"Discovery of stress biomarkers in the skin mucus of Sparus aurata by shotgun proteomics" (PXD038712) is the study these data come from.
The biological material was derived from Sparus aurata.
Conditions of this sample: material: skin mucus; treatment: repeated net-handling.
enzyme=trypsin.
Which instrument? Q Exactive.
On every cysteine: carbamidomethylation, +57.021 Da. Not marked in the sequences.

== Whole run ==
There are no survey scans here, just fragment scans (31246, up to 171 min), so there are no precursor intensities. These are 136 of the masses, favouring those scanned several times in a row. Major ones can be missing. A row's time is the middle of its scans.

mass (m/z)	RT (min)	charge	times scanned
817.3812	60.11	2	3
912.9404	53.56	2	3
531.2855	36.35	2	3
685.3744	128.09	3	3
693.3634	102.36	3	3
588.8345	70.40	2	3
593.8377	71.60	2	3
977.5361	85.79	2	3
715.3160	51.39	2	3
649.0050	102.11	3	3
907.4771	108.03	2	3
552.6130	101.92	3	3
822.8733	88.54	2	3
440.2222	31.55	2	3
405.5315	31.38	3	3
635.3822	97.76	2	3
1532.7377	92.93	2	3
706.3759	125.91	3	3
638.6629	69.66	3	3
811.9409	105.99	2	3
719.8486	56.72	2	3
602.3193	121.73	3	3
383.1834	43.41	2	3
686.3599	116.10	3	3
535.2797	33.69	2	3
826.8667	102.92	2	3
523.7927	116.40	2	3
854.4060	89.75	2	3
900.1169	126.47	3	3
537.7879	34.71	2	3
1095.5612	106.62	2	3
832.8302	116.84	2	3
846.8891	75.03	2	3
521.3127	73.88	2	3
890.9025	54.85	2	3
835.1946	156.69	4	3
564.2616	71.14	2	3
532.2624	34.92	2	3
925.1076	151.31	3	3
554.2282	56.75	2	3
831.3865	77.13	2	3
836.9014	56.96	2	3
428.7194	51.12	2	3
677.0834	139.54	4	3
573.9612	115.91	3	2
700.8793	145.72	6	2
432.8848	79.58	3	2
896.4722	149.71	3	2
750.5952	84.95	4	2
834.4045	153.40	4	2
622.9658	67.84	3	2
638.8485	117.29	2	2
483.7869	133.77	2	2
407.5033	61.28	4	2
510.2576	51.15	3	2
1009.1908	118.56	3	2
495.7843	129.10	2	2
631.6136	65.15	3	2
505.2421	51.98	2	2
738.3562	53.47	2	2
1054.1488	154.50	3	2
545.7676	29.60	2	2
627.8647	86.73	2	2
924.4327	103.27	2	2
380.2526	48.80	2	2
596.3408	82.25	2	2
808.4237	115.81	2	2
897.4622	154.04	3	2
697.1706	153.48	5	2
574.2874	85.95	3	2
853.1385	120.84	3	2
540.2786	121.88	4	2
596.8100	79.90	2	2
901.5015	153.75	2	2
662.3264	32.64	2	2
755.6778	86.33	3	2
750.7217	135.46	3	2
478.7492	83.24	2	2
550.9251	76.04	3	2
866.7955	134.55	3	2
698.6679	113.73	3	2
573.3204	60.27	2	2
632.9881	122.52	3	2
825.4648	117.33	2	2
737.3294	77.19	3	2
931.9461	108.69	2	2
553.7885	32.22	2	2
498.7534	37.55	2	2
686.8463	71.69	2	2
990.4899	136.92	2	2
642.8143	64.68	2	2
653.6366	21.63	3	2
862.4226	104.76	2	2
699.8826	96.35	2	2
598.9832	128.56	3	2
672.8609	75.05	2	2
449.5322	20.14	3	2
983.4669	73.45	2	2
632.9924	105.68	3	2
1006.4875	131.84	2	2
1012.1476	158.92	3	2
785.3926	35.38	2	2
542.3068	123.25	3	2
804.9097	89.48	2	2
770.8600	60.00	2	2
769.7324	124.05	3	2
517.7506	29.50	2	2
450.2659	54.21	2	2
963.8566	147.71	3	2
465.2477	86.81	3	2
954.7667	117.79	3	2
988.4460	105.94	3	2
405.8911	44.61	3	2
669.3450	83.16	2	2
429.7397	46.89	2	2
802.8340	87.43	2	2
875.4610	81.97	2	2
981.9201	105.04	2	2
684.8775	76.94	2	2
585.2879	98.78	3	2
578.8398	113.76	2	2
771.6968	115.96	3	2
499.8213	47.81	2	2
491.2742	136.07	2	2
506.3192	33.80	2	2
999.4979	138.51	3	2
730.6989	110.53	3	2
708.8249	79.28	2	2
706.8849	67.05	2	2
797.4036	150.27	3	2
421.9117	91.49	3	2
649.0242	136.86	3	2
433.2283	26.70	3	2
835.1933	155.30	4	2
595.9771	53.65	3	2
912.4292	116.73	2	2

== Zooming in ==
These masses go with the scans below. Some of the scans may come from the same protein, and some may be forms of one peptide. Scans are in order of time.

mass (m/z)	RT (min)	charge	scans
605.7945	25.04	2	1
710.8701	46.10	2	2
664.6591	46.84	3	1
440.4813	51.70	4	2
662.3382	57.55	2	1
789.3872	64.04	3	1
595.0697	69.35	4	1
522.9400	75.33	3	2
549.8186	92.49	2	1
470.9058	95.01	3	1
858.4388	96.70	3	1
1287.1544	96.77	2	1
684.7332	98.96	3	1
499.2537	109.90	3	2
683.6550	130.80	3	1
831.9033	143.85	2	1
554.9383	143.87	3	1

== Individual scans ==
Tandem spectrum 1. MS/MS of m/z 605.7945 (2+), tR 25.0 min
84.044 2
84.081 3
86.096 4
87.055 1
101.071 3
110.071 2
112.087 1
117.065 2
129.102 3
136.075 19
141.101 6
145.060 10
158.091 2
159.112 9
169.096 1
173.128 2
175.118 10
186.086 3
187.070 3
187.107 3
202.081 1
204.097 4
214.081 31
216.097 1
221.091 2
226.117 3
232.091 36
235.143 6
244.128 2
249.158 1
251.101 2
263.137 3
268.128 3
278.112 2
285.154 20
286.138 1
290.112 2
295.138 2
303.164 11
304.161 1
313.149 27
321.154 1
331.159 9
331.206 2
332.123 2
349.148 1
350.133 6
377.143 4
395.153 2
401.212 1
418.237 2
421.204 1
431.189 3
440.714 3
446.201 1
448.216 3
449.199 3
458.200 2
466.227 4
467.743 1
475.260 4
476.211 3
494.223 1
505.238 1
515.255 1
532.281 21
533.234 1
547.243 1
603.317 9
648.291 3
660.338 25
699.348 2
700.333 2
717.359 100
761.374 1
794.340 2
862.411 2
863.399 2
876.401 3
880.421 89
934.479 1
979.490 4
Candidates:
1. SGSVYGGAGGSGVR | 0.99
Source protein: Keratin, type I cytoskeletal 13-like (LOC115575999, A0A671WEC4) (or a close relative)
Fragment assignments:
  112.087 immonium R-NH3
  117.065 a2
  136.075 immonium Y
  145.060 b2
  158.091 y1-NH3
  159.112 internal SV-CO
  169.096 internal SV-H2O
  175.118 y1
  186.086 internal GGA
  187.107 internal SV
  202.081 internal GGS
  204.097 a3
  214.081 b3-H2O
  221.091 internal YG
  226.117 internal GSV-H2O
  232.091 b3
  235.143 internal VY-CO
  244.128 internal GSV
  263.137 internal VY
  278.112 internal YGG
  303.164 a4
  313.149 b4-H2O
  331.159 b4
  331.206 y3
  349.148 internal YGGA
  401.212 y4-NH3
  418.237 y4
  440.714 y10++
  466.227 a5
  475.260 y5
  476.211 b5-H2O
  494.223 b5
  515.255 y6-NH3
  532.281 y6
  533.234 b6-H2O
  603.317 y7
  660.338 y8
  699.348 y9-H2O
  700.333 y9-NH3
  717.359 y9
  862.411 y10-H2O
  863.399 y10-NH3
  880.421 y10
  979.490 y11
Probably co-isolated: M[+15.9949]GQDLTNEER, charge 2, m/z 604.76; its peaks: y2 304.161, y4 547.243, y5 648.291, y6 761.374, y7 876.401

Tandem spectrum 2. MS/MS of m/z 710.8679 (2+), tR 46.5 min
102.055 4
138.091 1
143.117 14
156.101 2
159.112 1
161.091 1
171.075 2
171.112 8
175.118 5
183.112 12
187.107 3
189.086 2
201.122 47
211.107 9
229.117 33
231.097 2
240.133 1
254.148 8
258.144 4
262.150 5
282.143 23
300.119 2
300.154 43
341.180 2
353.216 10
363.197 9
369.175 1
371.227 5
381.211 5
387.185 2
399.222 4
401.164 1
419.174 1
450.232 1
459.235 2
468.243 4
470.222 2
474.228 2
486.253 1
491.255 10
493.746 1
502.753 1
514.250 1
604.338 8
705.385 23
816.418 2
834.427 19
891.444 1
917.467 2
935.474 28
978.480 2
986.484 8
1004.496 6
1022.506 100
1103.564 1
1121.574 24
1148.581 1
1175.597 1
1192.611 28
Candidates:
1. EVAVSTETLQTSR | 0.99
Source protein: Keratin, type I cytoskeletal 13-like (LOC115575999, A0A671WEC4) (or a close relative)
Fragment assignments:
  102.055 a1
  143.117 internal VA-CO
  159.112 internal VS-CO
  161.091 internal ST-CO
  171.075 internal ST-H2O
  171.112 internal VA
  175.118 y1
  187.107 internal VS
  189.086 internal ST
  201.122 a2
  211.107 b2-H2O
  229.117 b2
  231.097 internal TE
  240.133 internal AVS-H2O
  258.144 internal AVS
  262.150 y2
  282.143 b3-H2O
  300.154 b3
  363.197 y3
  371.227 a4
  381.211 b4-H2O
  399.222 b4
  419.174 internal STET
  459.235 y8-H2O++
  468.243 y8++
  474.228 y4-NH3
  486.253 b5
  491.255 y4
  502.753 y9-H2O++
  604.338 y5
  705.385 y6
  816.418 y7-H2O
  834.427 y7
  917.467 y8-H2O
  935.474 y8
  1004.496 y9-H2O
  1022.506 y9
  1103.564 y10-H2O
  1121.574 y10
  1192.611 y11

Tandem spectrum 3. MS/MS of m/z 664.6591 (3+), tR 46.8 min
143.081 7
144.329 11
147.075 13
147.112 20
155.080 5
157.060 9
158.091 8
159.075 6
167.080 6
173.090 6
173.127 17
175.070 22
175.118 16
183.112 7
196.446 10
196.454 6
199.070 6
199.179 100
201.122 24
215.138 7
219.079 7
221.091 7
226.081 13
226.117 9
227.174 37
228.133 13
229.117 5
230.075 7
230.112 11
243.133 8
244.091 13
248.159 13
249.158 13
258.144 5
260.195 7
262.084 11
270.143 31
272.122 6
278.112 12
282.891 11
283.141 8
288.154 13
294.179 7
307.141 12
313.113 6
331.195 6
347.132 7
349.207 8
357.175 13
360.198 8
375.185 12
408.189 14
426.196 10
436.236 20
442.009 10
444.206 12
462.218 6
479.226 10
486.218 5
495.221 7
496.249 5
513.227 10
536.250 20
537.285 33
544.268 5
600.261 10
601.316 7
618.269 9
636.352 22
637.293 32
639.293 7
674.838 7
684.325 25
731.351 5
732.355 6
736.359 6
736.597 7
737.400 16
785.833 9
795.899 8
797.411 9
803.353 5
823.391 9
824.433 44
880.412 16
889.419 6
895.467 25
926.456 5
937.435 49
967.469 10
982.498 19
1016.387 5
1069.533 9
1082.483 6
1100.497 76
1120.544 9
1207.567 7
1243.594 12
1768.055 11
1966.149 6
Candidates:
1. SSLSSSSLSSSSASTVTSTTK | 0.99
Source protein: Keratin, type I cytoskeletal 13-like (LOC115575999, A0A671WEC4) (or a close relative)
Fragment assignments:
  147.075 a2
  147.112 y1
  157.060 b2-H2O
  175.070 b2
  248.159 y2
  270.143 b3-H2O
  288.154 b3
  331.195 y3-H2O
  349.207 y3
  357.175 b4-H2O
  360.198 y7-H2O++
  375.185 b4
  436.236 y4
  444.206 b5-H2O
  462.218 b5
  537.285 y5
  618.269 b7-H2O
  636.352 y6
  731.351 b8-H2O
  737.400 y7
  824.433 y8
  895.467 y9
  982.498 y10
  1069.533 y11
  1243.594 y13

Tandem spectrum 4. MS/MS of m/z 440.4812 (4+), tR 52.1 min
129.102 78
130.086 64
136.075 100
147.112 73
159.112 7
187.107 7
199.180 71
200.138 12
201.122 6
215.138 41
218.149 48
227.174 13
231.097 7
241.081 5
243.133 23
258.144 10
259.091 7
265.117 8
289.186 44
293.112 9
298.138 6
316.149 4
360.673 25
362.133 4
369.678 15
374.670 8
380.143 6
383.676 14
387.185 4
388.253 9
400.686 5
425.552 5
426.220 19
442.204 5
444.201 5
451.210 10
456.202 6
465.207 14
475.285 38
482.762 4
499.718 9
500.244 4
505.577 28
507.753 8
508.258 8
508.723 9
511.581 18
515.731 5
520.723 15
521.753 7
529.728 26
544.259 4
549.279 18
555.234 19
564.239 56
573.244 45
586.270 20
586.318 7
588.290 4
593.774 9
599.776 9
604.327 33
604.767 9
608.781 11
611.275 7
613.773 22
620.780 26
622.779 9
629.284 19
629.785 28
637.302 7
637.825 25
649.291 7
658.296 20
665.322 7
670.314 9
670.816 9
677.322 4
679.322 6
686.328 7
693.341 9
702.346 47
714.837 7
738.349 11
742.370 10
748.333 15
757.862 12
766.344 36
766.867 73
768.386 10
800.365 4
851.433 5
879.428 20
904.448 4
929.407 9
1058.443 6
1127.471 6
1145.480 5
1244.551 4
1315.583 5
Candidates:
1. IIEEVRDHYESVAAK | 0.99
Source protein: Keratin, type I cytoskeletal 13-like (LOC115575999, A0A671WEC4) (or a close relative)
Fragment assignments:
  129.102 y1-H2O
  130.086 y1-NH3
  136.075 immonium Y
  147.112 y1
  159.112 internal SV-CO
  187.107 internal SV
  199.180 a2
  200.138 y2-H2O
  201.122 y2-NH3
  215.138 internal IE-CO
  218.149 y2
  227.174 b2
  231.097 internal EE-CO
  241.081 internal EE-H2O
  243.133 internal IE
  258.144 internal SVA
  259.091 internal EE
  265.117 internal YE-CO
  289.186 y3
  293.112 internal YE
  298.138 internal ESV-H2O
  316.149 internal ESV
  362.133 internal YES-H2O
  380.143 internal YES
  387.185 internal ESVA
  388.253 y4
  425.552 y11+++
  475.285 y5
  500.244 internal EVRD
  508.258 internal VRDH
  511.581 y13+++
  549.279 y14+++
  586.318 y6-H2O
  588.290 y10++
  604.327 y6
  637.825 y11++
  677.322 b11-H2O++
  686.328 b11++
  693.341 y12-H2O++
  702.346 y12++
  757.862 y13-H2O++
  766.867 y13++
  904.448 y8

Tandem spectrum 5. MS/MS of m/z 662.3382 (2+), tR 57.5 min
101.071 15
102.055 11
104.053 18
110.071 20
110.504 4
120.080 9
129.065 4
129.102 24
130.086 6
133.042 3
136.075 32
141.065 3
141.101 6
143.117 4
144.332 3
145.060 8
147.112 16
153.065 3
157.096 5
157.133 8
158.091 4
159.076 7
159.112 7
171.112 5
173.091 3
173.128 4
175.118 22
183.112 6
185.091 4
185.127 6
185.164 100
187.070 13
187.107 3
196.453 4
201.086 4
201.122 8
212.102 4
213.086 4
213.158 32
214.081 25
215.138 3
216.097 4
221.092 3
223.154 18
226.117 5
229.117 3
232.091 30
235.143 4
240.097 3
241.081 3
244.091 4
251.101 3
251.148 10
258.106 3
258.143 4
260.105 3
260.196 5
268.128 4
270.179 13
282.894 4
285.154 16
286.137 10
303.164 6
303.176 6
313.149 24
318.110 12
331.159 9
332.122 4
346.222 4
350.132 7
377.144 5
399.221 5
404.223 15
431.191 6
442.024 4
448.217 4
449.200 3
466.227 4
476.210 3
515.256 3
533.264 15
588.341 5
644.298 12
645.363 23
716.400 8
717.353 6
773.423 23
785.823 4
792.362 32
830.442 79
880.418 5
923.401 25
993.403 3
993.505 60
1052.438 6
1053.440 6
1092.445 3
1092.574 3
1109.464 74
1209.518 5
Compared with scan 1, this peptide measures about 113.09 Da heavier. The peaks in common include scan 1's b2, b3 and b4. Shifted by that mass: that scan's y5 to 588.341 (y6 here), y6 to 645.363 (y7 here), y7 to 716.400 (y8 here), y8 to 773.423 (y9 here), y9 to 830.442 (y10 here).
Candidates:
1. SGSVYGGAGGSGVRI | 0.99
Source protein: Keratin, type I cytoskeletal 13-like (LOC115575999, A0A671WEC4) (or a close relative)
Fragment assignments:
  136.075 immonium Y
  145.060 b2
  214.081 b3-H2O
  232.091 b3
  303.164 a4
  313.149 b4-H2O
  331.159 b4
  476.210 b5-H2O
  588.341 y6
  645.363 y7
  716.400 y8
  773.423 y9
  830.442 y10
  993.505 y11
  1092.574 y12

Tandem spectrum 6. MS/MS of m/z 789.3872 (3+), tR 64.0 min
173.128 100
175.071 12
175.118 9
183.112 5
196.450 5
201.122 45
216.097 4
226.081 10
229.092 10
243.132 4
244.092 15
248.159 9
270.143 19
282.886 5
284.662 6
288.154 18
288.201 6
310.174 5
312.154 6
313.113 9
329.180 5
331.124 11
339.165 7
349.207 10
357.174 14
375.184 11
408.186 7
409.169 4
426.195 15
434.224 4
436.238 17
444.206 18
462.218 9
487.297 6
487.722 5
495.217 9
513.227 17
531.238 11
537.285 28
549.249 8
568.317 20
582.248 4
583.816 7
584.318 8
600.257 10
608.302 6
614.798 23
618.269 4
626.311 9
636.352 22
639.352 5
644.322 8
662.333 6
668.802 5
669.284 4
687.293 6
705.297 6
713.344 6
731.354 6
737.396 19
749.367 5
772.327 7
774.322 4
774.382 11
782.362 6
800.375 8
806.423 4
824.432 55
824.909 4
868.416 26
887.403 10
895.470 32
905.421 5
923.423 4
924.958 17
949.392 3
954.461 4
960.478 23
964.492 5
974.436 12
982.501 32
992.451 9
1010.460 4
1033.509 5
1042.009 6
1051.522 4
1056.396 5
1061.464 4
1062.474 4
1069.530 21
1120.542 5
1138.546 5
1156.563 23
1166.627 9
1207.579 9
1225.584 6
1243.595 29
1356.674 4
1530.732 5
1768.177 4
Compared with scan 3, the neutral mass is about 374.18 Da heavier. Shared peaks include scan 3's y5, y6, y7, y8, y9, y10, y11 and y13. Shifted by that mass: that scan's b2 to 549.249 (b6 here), b3 to 662.333 (b7 here), b4 to 749.367 (b8 here).
Candidates:
1. SISSSSLSSSSLSSSSASTVTSTTK | 0.99
Source protein: Keratin, type I cytoskeletal 13-like (LOC115575999, A0A671WEC4) (or a close relative)
Fragment assignments:
  173.128 a2
  175.071 internal SS
  183.112 b2-H2O
  201.122 b2
  248.159 y2
  270.143 b3-H2O
  288.154 b3
  349.207 y3
  357.174 b4-H2O
  375.184 b4
  434.224 a5
  436.238 y4
  444.206 b5-H2O
  462.218 b5
  531.238 b6-H2O
  537.285 y5
  549.249 b6
  636.352 y6
  644.322 b7-H2O
  662.333 b7
  731.354 b8-H2O
  737.396 y7
  749.367 b8
  806.423 y8-H2O
  824.432 y8
  895.470 y9
  905.421 b10-H2O
  923.423 b10
  964.492 y10-H2O
  982.501 y10
  992.451 b11-H2O
  1010.460 b11
  1051.522 y11-H2O
  1069.530 y11
  1138.546 y12-H2O
  1156.563 y12
  1225.584 y13-H2O
  1243.595 y13
  1356.674 y14
  1530.732 y16

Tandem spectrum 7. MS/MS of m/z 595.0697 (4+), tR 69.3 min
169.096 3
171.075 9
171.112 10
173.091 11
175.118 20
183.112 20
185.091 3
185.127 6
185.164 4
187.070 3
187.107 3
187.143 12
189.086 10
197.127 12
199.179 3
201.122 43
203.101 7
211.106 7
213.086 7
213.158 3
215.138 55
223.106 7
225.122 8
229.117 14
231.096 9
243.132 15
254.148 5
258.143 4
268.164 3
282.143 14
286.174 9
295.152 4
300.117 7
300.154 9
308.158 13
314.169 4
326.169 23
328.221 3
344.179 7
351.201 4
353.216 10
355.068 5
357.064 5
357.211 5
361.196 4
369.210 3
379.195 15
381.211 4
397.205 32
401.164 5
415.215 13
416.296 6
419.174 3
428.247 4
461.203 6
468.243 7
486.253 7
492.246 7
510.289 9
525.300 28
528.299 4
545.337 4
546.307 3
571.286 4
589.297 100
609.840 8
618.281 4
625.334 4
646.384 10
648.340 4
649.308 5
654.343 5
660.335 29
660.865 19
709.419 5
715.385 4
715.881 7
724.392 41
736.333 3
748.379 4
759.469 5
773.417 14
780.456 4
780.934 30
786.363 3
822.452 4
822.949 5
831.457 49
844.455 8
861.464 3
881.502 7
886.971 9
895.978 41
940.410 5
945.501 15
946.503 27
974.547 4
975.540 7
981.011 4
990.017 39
Relative to scan 2, this peptide measures about 956.53 Da heavier. Recurring here: scan 2's b2, b3, b5 and y1. Shifted by that mass, divided by the ion's charge: that scan's y8++ to 946.503 (y16++ here).
Candidates:
1. EVAVSTETLQTSRSEITEIKR | 0.99
Source protein: Keratin, type I cytoskeletal 13-like (LOC115575999, A0A671WEC4) (or a close relative)
Fragment assignments:
  175.118 y1
  201.122 a2
  211.106 b2-H2O
  229.117 b2
  258.143 internal AVS
  282.143 b3-H2O
  300.154 b3
  357.211 internal VAVS
  381.211 b4-H2O
  416.296 y3
  419.174 internal STET
  468.243 b5-H2O
  486.253 b5
  545.337 y4
  609.840 y10++
  646.384 y5
  715.385 y12-H2O++
  715.881 y12-NH3++
  724.392 y12++
  759.469 y6
  780.934 y13++
  822.452 y14-H2O++
  822.949 y14-NH3++
  831.457 y14++
  886.971 y15-H2O++
  895.978 y15++
  946.503 y16++
  975.540 y8
  981.011 y17-H2O++
  990.017 y17++
Probably co-isolated: EITALAPPTM[+15.9949]K, charge 2, m/z 594.32; its peaks: b2 243.132, b3 344.179, b4 415.215, y4 492.246, b5 528.299, y5 589.297, y6 660.335, y7 773.417, y8 844.455, y9 945.501

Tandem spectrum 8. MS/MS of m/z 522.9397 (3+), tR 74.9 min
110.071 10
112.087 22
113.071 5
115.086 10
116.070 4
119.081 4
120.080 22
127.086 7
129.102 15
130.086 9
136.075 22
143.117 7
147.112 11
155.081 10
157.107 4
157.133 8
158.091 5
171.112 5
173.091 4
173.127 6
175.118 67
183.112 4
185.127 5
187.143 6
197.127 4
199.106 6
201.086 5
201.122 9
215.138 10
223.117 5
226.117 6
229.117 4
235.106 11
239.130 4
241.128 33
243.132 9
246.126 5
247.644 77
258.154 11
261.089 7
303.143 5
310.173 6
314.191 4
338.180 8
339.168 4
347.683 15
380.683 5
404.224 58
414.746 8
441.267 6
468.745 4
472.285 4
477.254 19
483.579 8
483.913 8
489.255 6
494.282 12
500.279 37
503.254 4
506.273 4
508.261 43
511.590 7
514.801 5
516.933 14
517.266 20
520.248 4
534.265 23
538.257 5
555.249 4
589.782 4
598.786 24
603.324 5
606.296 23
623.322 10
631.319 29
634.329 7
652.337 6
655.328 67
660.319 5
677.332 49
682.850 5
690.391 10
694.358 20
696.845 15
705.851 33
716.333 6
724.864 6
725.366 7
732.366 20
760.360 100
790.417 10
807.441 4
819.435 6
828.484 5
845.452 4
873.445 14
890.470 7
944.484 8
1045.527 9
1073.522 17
Candidates:
1. TRLEMEIAEYRR | 0.99
Source protein: Keratin, type I cytoskeletal 13-like (LOC115575999, A0A671WEC4) (or a close relative)
Fragment assignments:
  112.087 immonium R-NH3
  136.075 immonium Y
  157.107 y1-H2O
  157.133 internal IA-CO
  158.091 y1-NH3
  173.091 internal AE-CO
  175.118 y1
  185.127 internal IA
  201.086 internal AE
  215.138 internal LE-CO
  239.130 y3-NH3++
  241.128 b2-NH3
  243.132 internal LE
  247.644 y3++
  258.154 b2
  261.089 internal EM
  314.191 y2-NH3
  339.168 y5-NH3++
  347.683 y5++
  380.683 b6++
  404.224 y6++
  468.745 y7++
  472.285 a4
  477.254 y3-NH3
  489.255 y11+++
  494.282 y3
  500.279 b4
  516.933 p-H2O+++
  517.266 p-NH3+++
  520.248 internal AEYR
  534.265 y8++
  589.782 y9-H2O++
  598.786 y9++
  603.324 a5
  606.296 y4-NH3
  623.322 y4
  631.319 b5
  655.328 y10++
  677.332 y5-NH3
  694.358 y5
  696.845 b11++
  724.864 y11-NH3++
  725.366 y11-NH3++ isotope
  732.366 a6
  760.360 b6
  790.417 y6-NH3
  807.441 y6
  845.452 a7
  873.445 b7
  944.484 b8
  1045.527 a9
  1073.522 b9

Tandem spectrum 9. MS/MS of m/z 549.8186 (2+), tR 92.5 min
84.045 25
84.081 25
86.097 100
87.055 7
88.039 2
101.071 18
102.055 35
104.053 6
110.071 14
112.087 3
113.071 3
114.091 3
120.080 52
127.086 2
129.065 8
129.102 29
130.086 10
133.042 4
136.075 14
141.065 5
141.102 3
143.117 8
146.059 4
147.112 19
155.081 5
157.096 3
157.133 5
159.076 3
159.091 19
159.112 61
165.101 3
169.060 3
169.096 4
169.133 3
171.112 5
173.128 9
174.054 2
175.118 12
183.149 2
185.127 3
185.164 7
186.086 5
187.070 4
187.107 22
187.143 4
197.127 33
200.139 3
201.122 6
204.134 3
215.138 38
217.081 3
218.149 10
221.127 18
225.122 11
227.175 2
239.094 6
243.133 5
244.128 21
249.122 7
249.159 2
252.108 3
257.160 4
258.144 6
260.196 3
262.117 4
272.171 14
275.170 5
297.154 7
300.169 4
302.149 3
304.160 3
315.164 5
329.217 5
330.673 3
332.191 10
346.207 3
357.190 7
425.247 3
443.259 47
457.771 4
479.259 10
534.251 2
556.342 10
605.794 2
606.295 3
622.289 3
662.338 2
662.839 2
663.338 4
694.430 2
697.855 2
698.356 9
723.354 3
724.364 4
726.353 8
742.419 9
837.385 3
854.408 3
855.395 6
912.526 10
Candidates:
1. SVGLWLPAQK | 0.99
Source protein: Si:dkey-12j5.1 (si:dkey-12j5.1, A0A671TP69)
Fragment assignments:
  84.045 immonium Q-NH3
  84.081 immonium K-NH3
  86.097 immonium L/I
  101.071 immonium Q
  129.102 y1-H2O
  130.086 y1-NH3
  147.112 y1
  159.091 immonium W
  159.112 a2
  169.096 b2-H2O
  187.107 b2
  244.128 b3
  257.160 y2-H2O
  258.144 y2-NH3
  275.170 y2
  297.154 internal PAQ
  346.207 y3
  357.190 internal GLW
  425.247 y4-H2O
  443.259 y4
  556.342 y5
  742.419 y6
  912.526 y8

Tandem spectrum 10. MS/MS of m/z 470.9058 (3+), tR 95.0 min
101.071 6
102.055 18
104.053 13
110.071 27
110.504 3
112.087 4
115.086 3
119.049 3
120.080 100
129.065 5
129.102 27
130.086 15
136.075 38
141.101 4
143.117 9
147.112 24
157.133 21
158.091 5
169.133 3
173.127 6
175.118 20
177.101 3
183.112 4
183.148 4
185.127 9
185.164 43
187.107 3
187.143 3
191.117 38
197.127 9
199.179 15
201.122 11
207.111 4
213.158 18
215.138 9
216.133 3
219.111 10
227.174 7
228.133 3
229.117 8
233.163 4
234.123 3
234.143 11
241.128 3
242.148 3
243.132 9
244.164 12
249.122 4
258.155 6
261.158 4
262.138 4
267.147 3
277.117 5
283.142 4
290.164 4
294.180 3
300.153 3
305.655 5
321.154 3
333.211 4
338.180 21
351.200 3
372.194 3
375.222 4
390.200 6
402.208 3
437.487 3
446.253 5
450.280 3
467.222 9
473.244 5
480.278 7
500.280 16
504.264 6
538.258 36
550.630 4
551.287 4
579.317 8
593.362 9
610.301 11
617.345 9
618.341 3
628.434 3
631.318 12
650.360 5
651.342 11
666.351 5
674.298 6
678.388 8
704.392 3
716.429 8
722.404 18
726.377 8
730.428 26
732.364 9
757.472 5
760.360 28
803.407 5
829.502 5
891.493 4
Relative to scan 8, this peptide measures about 156.10 Da lighter. Recurring here: that scan's b2, b4, b5, b6 and y1. Shifted by that mass: that scan's y3 to 338.180 (y2 here), y4 to 467.222 (y3 here), y5 to 538.258 (y4 here), y6 to 651.342 (y5 here).
Candidates:
1. TRLEMEIAEYR | 0.99
Source protein: Keratin, type I cytoskeletal 13-like (LOC115575999, A0A671WEC4) (or a close relative)
Fragment assignments:
  102.055 immonium E
  104.053 immonium M
  112.087 immonium R-NH3
  136.075 immonium Y
  158.091 y1-NH3
  175.118 y1
  241.128 b2-NH3
  258.155 b2
  321.154 y2-NH3
  338.180 y2
  467.222 y3
  500.280 b4
  538.258 y4
  631.318 b5
  651.342 y5
  732.364 a6
  760.360 b6

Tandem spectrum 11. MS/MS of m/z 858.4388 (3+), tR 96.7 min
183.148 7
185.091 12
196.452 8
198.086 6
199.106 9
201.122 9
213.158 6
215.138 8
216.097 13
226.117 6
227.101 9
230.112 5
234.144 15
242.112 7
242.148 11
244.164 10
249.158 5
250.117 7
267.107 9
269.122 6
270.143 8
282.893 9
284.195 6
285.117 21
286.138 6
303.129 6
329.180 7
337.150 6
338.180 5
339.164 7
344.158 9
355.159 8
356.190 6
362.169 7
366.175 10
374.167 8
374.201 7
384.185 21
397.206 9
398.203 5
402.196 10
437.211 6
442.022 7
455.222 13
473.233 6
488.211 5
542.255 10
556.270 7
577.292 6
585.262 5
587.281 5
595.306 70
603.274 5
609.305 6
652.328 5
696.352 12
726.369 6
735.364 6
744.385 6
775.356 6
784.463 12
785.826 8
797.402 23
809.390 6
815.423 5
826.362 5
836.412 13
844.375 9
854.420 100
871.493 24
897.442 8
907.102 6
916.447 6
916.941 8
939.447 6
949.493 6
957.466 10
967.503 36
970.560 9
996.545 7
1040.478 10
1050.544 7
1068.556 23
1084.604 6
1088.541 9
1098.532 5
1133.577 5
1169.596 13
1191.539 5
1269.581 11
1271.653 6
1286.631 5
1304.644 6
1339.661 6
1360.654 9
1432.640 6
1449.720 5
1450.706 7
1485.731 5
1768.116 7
Candidates:
1. GGTSVASQSSLLGASTTTLGTTPTYSK | 0.99
Source protein: a variant or close relative of Desmoglein-2-like (LOC115592030, A0A671UXE2)
Fragment assignments:
  198.086 b3-H2O
  199.106 y3++
  201.122 internal SL
  215.138 internal TL
  216.097 b3
  234.144 y2
  242.148 internal LGA
  284.195 internal LLG
  285.117 b4-H2O
  303.129 b4
  329.180 internal LGAS
  344.158 internal PTY-H2O
  362.169 internal PTY
  374.167 internal ASQS
  374.201 a5
  384.185 b5-H2O
  397.206 y3
  402.196 b5
  455.222 b6-H2O
  473.233 b6
  542.255 b7-H2O
  577.292 y5-H2O
  595.306 y5
  696.352 y6
  775.356 b9
  797.402 y7
  836.412 y8-H2O
  844.375 b10-H2O
  854.420 y8
  949.493 y9-H2O
  957.466 b11-H2O
  967.503 y9
  1050.544 y10-H2O
  1068.556 y10
  1169.596 y11
  1339.661 y13-H2O
  1485.731 y15

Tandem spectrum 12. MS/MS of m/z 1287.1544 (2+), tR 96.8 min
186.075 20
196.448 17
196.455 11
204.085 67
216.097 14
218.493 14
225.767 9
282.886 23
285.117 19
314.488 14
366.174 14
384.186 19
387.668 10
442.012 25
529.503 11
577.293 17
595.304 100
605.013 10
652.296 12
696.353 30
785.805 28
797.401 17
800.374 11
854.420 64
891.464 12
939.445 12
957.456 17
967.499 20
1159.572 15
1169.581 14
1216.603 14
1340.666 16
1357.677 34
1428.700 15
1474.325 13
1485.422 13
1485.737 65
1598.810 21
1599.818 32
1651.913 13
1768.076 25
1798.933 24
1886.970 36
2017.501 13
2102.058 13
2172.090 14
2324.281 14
The same neutral mass as scan 11, in a different charge state and at about the same time. Recurring here: scan 11's b3, y5, y6, y7, y8, y9 and y15.
Candidates:
1. GGTSVASQSSLLGASTTTLGTTPTYSK | 0.90
Source protein: a variant or close relative of Desmoglein-2-like (LOC115592030, A0A671UXE2)
Fragment assignments:
  216.097 b3
  285.117 b4-H2O
  384.186 b5-H2O
  577.293 y5-H2O
  595.304 y5
  696.353 y6
  797.401 y7
  854.420 y8
  891.464 y18-NH3++
  957.456 b11-H2O
  967.499 y9
  1216.603 b14
  1340.666 y13-NH3
  1357.677 y13
  1428.700 y14
  1485.737 y15
  1598.810 y16
  1599.818 y16 isotope
  1798.933 y18
  2172.090 y22

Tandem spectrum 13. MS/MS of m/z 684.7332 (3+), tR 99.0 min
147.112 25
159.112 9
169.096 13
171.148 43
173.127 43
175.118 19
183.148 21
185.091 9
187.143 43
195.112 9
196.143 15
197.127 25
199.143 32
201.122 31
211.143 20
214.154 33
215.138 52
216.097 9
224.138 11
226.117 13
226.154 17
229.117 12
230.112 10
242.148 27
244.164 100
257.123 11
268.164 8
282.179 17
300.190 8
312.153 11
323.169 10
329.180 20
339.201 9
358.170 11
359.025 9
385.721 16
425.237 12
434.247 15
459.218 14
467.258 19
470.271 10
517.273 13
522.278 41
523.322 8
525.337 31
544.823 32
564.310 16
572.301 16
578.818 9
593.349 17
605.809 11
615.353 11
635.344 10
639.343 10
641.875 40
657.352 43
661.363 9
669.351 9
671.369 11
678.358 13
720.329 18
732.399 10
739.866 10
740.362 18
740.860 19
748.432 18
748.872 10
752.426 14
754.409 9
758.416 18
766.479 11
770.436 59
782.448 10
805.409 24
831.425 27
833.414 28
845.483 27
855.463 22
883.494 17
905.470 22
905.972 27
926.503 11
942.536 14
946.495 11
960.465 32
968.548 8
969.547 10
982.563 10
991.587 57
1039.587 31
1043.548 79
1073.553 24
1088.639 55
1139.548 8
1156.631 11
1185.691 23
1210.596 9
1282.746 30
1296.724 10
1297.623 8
Candidates:
1. VVTTQQLPPPPQLQPAIPK | 0.99
Source protein: Desmoglein-2-like (LOC115592030, A0A671UXE2)
Fragment assignments:
  147.112 y1
  171.148 a2
  199.143 b2
  226.154 y2-H2O
  244.164 y2
  282.179 b3-H2O
  300.190 b3
  323.169 internal PPQ
  339.201 internal QLP
  358.170 internal TQQ
  459.218 internal TTQQ
  467.258 internal QQLP
  517.273 internal PPPPQ
  525.337 y5
  544.823 y10++
  564.310 internal PPQLQ
  593.349 y11++
  635.344 internal PQLQPA
  639.343 b6-H2O
  641.875 y12++
  657.352 b6
  661.363 internal PPPQLQ
  752.426 b7-H2O
  766.479 y7
  770.436 b7
  968.548 y18-NH3++
  991.587 y9
  1088.639 y10
  1185.691 y11
  1282.746 y12
Probably co-isolated: QLSLLQASHLESEQALQR, charge 3, m/z 684.37; its peaks: y1 175.118, b2 242.148, b3 329.180, y5 615.353, y7 831.425, y8 960.465, y9 1073.553

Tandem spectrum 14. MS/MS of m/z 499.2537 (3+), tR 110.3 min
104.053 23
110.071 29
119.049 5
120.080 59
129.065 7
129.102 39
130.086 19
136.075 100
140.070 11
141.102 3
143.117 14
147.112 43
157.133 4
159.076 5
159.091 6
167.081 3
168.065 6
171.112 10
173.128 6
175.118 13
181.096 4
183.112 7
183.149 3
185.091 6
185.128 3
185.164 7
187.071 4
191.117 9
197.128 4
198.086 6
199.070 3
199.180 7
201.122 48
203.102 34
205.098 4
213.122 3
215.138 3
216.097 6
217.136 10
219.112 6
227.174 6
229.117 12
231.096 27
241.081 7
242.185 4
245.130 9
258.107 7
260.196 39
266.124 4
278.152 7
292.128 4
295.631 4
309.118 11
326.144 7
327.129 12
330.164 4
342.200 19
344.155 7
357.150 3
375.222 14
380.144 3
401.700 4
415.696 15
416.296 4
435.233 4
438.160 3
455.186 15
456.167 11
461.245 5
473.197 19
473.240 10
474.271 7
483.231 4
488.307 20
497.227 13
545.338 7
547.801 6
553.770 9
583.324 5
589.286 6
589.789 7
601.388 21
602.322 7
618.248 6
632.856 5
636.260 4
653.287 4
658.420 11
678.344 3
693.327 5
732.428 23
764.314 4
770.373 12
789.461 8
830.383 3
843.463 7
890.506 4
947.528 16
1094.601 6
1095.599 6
Candidates:
1. QSQEYQMLLDIK | 0.99
Source protein: Keratin, type I cytoskeletal 13-like (LOC115575999, A0A671WEC4) (or a close relative)
Fragment assignments:
  104.053 immonium M
  129.102 y1-H2O
  130.086 y1-NH3
  136.075 immonium Y
  147.112 y1
  198.086 b2-H2O
  199.070 b2-NH3
  216.097 b2
  242.185 y2-H2O
  260.196 y2
  326.144 b3-H2O
  327.129 b3-NH3
  342.200 internal LLD
  344.155 b3
  375.222 y3
  455.186 b4-H2O
  456.167 b4-NH3
  473.197 b4
  473.240 internal MLLD
  488.307 y4
  601.388 y5
  618.248 b5-H2O
  636.260 b5
  732.428 y6
  764.314 b6
  843.463 y7-NH3

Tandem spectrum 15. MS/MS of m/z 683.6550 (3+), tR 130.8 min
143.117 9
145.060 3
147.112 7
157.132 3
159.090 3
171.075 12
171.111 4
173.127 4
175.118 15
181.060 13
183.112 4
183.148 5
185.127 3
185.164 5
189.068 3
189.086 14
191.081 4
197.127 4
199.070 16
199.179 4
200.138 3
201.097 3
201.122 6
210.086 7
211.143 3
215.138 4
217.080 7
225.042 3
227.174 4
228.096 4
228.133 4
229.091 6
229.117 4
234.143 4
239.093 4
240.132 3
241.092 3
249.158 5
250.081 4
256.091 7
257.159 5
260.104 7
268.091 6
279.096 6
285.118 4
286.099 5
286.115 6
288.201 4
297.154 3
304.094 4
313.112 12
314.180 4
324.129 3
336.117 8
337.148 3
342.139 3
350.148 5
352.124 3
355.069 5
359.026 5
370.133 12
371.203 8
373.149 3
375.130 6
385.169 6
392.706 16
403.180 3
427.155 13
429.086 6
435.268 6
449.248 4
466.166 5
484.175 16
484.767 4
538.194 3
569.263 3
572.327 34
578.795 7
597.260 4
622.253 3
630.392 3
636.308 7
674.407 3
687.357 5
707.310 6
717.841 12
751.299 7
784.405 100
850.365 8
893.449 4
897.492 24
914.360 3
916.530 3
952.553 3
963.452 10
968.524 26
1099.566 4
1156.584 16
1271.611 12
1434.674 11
Candidates:
1. ESGGGGGIYDGMALPDHFLR | 0.99
Source protein: Desmoglein-2-like (LOC115592030, A0A671UXE2)
Fragment assignments:
  143.117 internal GI-CO
  145.060 internal SG
  157.132 internal AL-CO
  171.111 internal GI
  175.118 y1
  183.148 internal LP-CO
  185.127 internal AL
  189.068 internal GM
  189.086 a2
  199.070 b2-H2O
  211.143 internal LP
  217.080 b2
  228.133 internal GGI
  229.091 internal GGGG
  256.091 b3-H2O
  260.104 internal GMA
  279.096 internal YD
  288.201 y2
  304.094 internal DGM
  313.112 b4-H2O
  336.117 internal YDG
  370.133 b5-H2O
  375.130 internal DGMA
  392.706 y6++
  427.155 b6-H2O
  435.268 y3
  449.248 y7++
  484.175 b7-H2O
  484.767 y8++
  572.327 y4
  578.795 y10++
  597.260 b8-H2O
  636.308 y11++
  687.357 y5
  717.841 y12++
  784.405 y6
  897.492 y7
  968.524 y8
  1099.566 y9
  1156.584 y10
  1271.611 y11
  1434.674 y12

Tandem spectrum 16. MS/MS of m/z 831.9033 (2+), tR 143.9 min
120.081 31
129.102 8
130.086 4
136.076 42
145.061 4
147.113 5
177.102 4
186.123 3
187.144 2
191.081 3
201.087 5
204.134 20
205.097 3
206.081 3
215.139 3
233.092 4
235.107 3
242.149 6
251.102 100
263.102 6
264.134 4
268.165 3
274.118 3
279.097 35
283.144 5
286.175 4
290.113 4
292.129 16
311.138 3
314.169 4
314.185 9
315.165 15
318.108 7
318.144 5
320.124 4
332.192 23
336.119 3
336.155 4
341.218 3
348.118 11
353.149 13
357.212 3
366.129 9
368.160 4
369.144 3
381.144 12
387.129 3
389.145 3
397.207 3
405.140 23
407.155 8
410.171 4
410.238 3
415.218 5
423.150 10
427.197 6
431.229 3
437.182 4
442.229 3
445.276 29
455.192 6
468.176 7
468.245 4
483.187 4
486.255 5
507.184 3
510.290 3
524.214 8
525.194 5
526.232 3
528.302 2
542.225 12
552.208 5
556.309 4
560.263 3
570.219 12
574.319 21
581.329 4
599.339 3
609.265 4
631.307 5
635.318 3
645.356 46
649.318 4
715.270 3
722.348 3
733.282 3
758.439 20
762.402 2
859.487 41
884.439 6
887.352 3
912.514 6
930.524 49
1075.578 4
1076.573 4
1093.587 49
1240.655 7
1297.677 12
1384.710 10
Candidates:
1. DYSGFYATIAELQGK | 0.99
Source protein: Keratin, type I cytoskeletal 13-like (LOC115575999, A0A671WEC4) (or a close relative)
Fragment assignments:
  120.081 immonium F
  129.102 y1-H2O
  130.086 y1-NH3
  136.076 immonium Y
  145.061 internal SG
  147.113 y1
  177.102 internal GF-CO
  186.123 y2-H2O
  187.144 internal TI-CO
  201.087 internal AE
  204.134 y2
  205.097 internal GF
  215.139 internal TI
  235.107 internal YA
  242.149 internal LQ
  251.102 a2
  268.165 internal ATI-H2O
  274.118 internal SGF-H2O
  279.097 b2
  283.144 internal FY-CO
  286.175 internal ATI
  292.129 internal SGF
  311.138 internal FY
  314.169 internal IAE
  315.165 y3-NH3
  318.144 internal YAT-H2O
  332.192 y3
  336.155 internal YAT
  348.118 b3-H2O
  357.212 internal ATIA
  366.129 b3
  368.160 internal GFY
  405.140 b4-H2O
  415.218 internal TIAE
  423.150 b4
  442.229 internal AELQ
  445.276 y4
  455.192 internal YSGF
  542.225 a5
  552.208 b5-H2O
  556.309 y5-H2O
  570.219 b5
  574.319 y5
  645.356 y6
  715.270 b6-H2O
  733.282 b6
  758.439 y7
  859.487 y8
  887.352 b8-H2O
  912.514 y9-H2O
  930.524 y9
  1075.578 y10-H2O
  1076.573 y10-H2O isotope
  1093.587 y10
  1240.655 y11
  1297.677 y12
  1384.710 y13

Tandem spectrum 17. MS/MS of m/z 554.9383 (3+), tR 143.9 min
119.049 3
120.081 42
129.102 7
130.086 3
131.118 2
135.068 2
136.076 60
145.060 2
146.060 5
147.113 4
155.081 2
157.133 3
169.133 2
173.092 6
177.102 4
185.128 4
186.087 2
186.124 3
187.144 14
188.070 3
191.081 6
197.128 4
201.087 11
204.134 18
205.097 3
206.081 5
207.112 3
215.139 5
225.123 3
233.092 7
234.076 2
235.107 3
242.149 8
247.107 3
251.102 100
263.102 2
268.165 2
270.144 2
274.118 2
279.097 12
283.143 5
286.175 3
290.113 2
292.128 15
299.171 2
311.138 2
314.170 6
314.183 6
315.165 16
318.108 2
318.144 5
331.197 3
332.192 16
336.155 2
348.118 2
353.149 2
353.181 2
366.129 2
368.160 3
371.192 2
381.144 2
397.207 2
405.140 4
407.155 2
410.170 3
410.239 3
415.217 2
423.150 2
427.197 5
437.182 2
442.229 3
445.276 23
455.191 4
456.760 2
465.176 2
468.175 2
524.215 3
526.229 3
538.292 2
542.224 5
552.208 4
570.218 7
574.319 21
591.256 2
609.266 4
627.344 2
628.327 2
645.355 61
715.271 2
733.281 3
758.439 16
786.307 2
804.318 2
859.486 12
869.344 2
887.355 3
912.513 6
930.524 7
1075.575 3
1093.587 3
The same neutral mass as scan 16, in a different charge state and at about the same time. The peaks in common include scan 16's y3, y4, y5, y6, y7, y8, y9 and y10.
Candidates:
1. DYSGFYATIAELQGK | 0.99
Source protein: Keratin, type I cytoskeletal 13-like (LOC115575999, A0A671WEC4) (or a close relative)
Fragment assignments:
  120.081 immonium F
  129.102 y1-H2O
  130.086 y1-NH3
  136.076 immonium Y
  145.060 internal SG
  147.113 y1
  155.081 internal AT-H2O
  157.133 internal IA-CO
  173.092 internal AT
  177.102 internal GF-CO
  185.128 internal IA
  186.087 internal QG
  186.124 y2-H2O
  187.144 internal TI-CO
  197.128 internal TI-H2O
  201.087 internal AE
  204.134 y2
  205.097 internal GF
  207.112 internal YA-CO
  215.139 internal TI
  235.107 internal YA
  242.149 internal LQ
  251.102 a2
  268.165 internal ATI-H2O
  274.118 internal SGF-H2O
  279.097 b2
  283.143 internal FY-CO
  286.175 internal ATI
  292.128 internal SGF
  299.171 internal LQG
  311.138 internal FY
  314.170 internal IAE
  314.183 y3-H2O
  315.165 y3-NH3
  318.144 internal YAT-H2O
  332.192 y3
  336.155 internal YAT
  348.118 b3-H2O
  353.181 internal ELQ-H2O
  366.129 b3
  368.160 internal GFY
  371.192 internal ELQ
  405.140 b4-H2O
  415.217 internal TIAE
  423.150 b4
  442.229 internal AELQ
  445.276 y4
  455.191 internal YSGF
  456.760 y9-H2O++
  538.292 y10-H2O++
  542.224 a5
  552.208 b5-H2O
  570.218 b5
  574.319 y5
  627.344 y6-H2O
  628.327 y6-NH3
  645.355 y6
  715.271 b6-H2O
  733.281 b6
  758.439 y7
  786.307 b7-H2O
  804.318 b7
  859.486 y8
  887.355 b8-H2O
  912.513 y9-H2O
  930.524 y9
  1075.575 y10-H2O
  1093.587 y10

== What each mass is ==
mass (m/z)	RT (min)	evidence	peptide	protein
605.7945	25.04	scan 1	SGSVYGGAGGSGVR	Keratin, type I cytoskeletal 13-like (A0A671WEC4) (or a close relative)
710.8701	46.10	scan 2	EVAVSTETLQTSR	Keratin, type I cytoskeletal 13-like (A0A671WEC4) (or a close relative)
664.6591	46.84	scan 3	SSLSSSSLSSSSASTVTSTTK	Keratin, type I cytoskeletal 13-like (A0A671WEC4) (or a close relative)
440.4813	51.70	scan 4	IIEEVRDHYESVAAK	Keratin, type I cytoskeletal 13-like (A0A671WEC4) (or a close relative)
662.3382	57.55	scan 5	SGSVYGGAGGSGVRI	Keratin, type I cytoskeletal 13-like (A0A671WEC4) (or a close relative)
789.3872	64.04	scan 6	SISSSSLSSSSLSSSSASTVTSTTK	Keratin, type I cytoskeletal 13-like (A0A671WEC4) (or a close relative)
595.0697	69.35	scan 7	EVAVSTETLQTSRSEITEIKR	Keratin, type I cytoskeletal 13-like (A0A671WEC4) (or a close relative)
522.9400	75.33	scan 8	TRLEMEIAEYRR	Keratin, type I cytoskeletal 13-like (A0A671WEC4) (or a close relative)
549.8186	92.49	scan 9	SVGLWLPAQK	si:dkey-12j5.1
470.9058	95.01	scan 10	TRLEMEIAEYR	Keratin, type I cytoskeletal 13-like (A0A671WEC4) (or a close relative)
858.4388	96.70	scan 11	GGTSVASQSSLLGASTTTLGTTPTYSK	a variant or close relative of Desmoglein-2-like (A0A671UXE2)
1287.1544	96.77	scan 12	GGTSVASQSSLLGASTTTLGTTPTYSK	a variant or close relative of Desmoglein-2-like (A0A671UXE2)
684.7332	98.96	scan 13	VVTTQQLPPPPQLQPAIPK	Desmoglein-2-like (A0A671UXE2)
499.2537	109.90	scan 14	QSQEYQMLLDIK	Keratin, type I cytoskeletal 13-like (A0A671WEC4) (or a close relative)
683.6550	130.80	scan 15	ESGGGGGIYDGMALPDHFLR	Desmoglein-2-like (A0A671UXE2)
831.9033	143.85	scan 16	DYSGFYATIAELQGK	Keratin, type I cytoskeletal 13-like (A0A671WEC4) (or a close relative)
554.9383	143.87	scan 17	DYSGFYATIAELQGK	Keratin, type I cytoskeletal 13-like (A0A671WEC4) (or a close relative)

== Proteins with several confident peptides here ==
- Scans 1, 2, 3, 4, 5, 6, 7, 8, 10, 14, 16 and 17: 11 peptides of Keratin, type I cytoskeletal 13-like (LOC115575999, A0A671WEC4). These scans cover residues 23-37, 145-159, 267-281, 300-320, 378-401 and 410-434 of its 461 residues.
- Scans 11, 12, 13 and 15: 3 peptides of Desmoglein-2-like (LOC115592030, A0A671UXE2) or of its close relatives.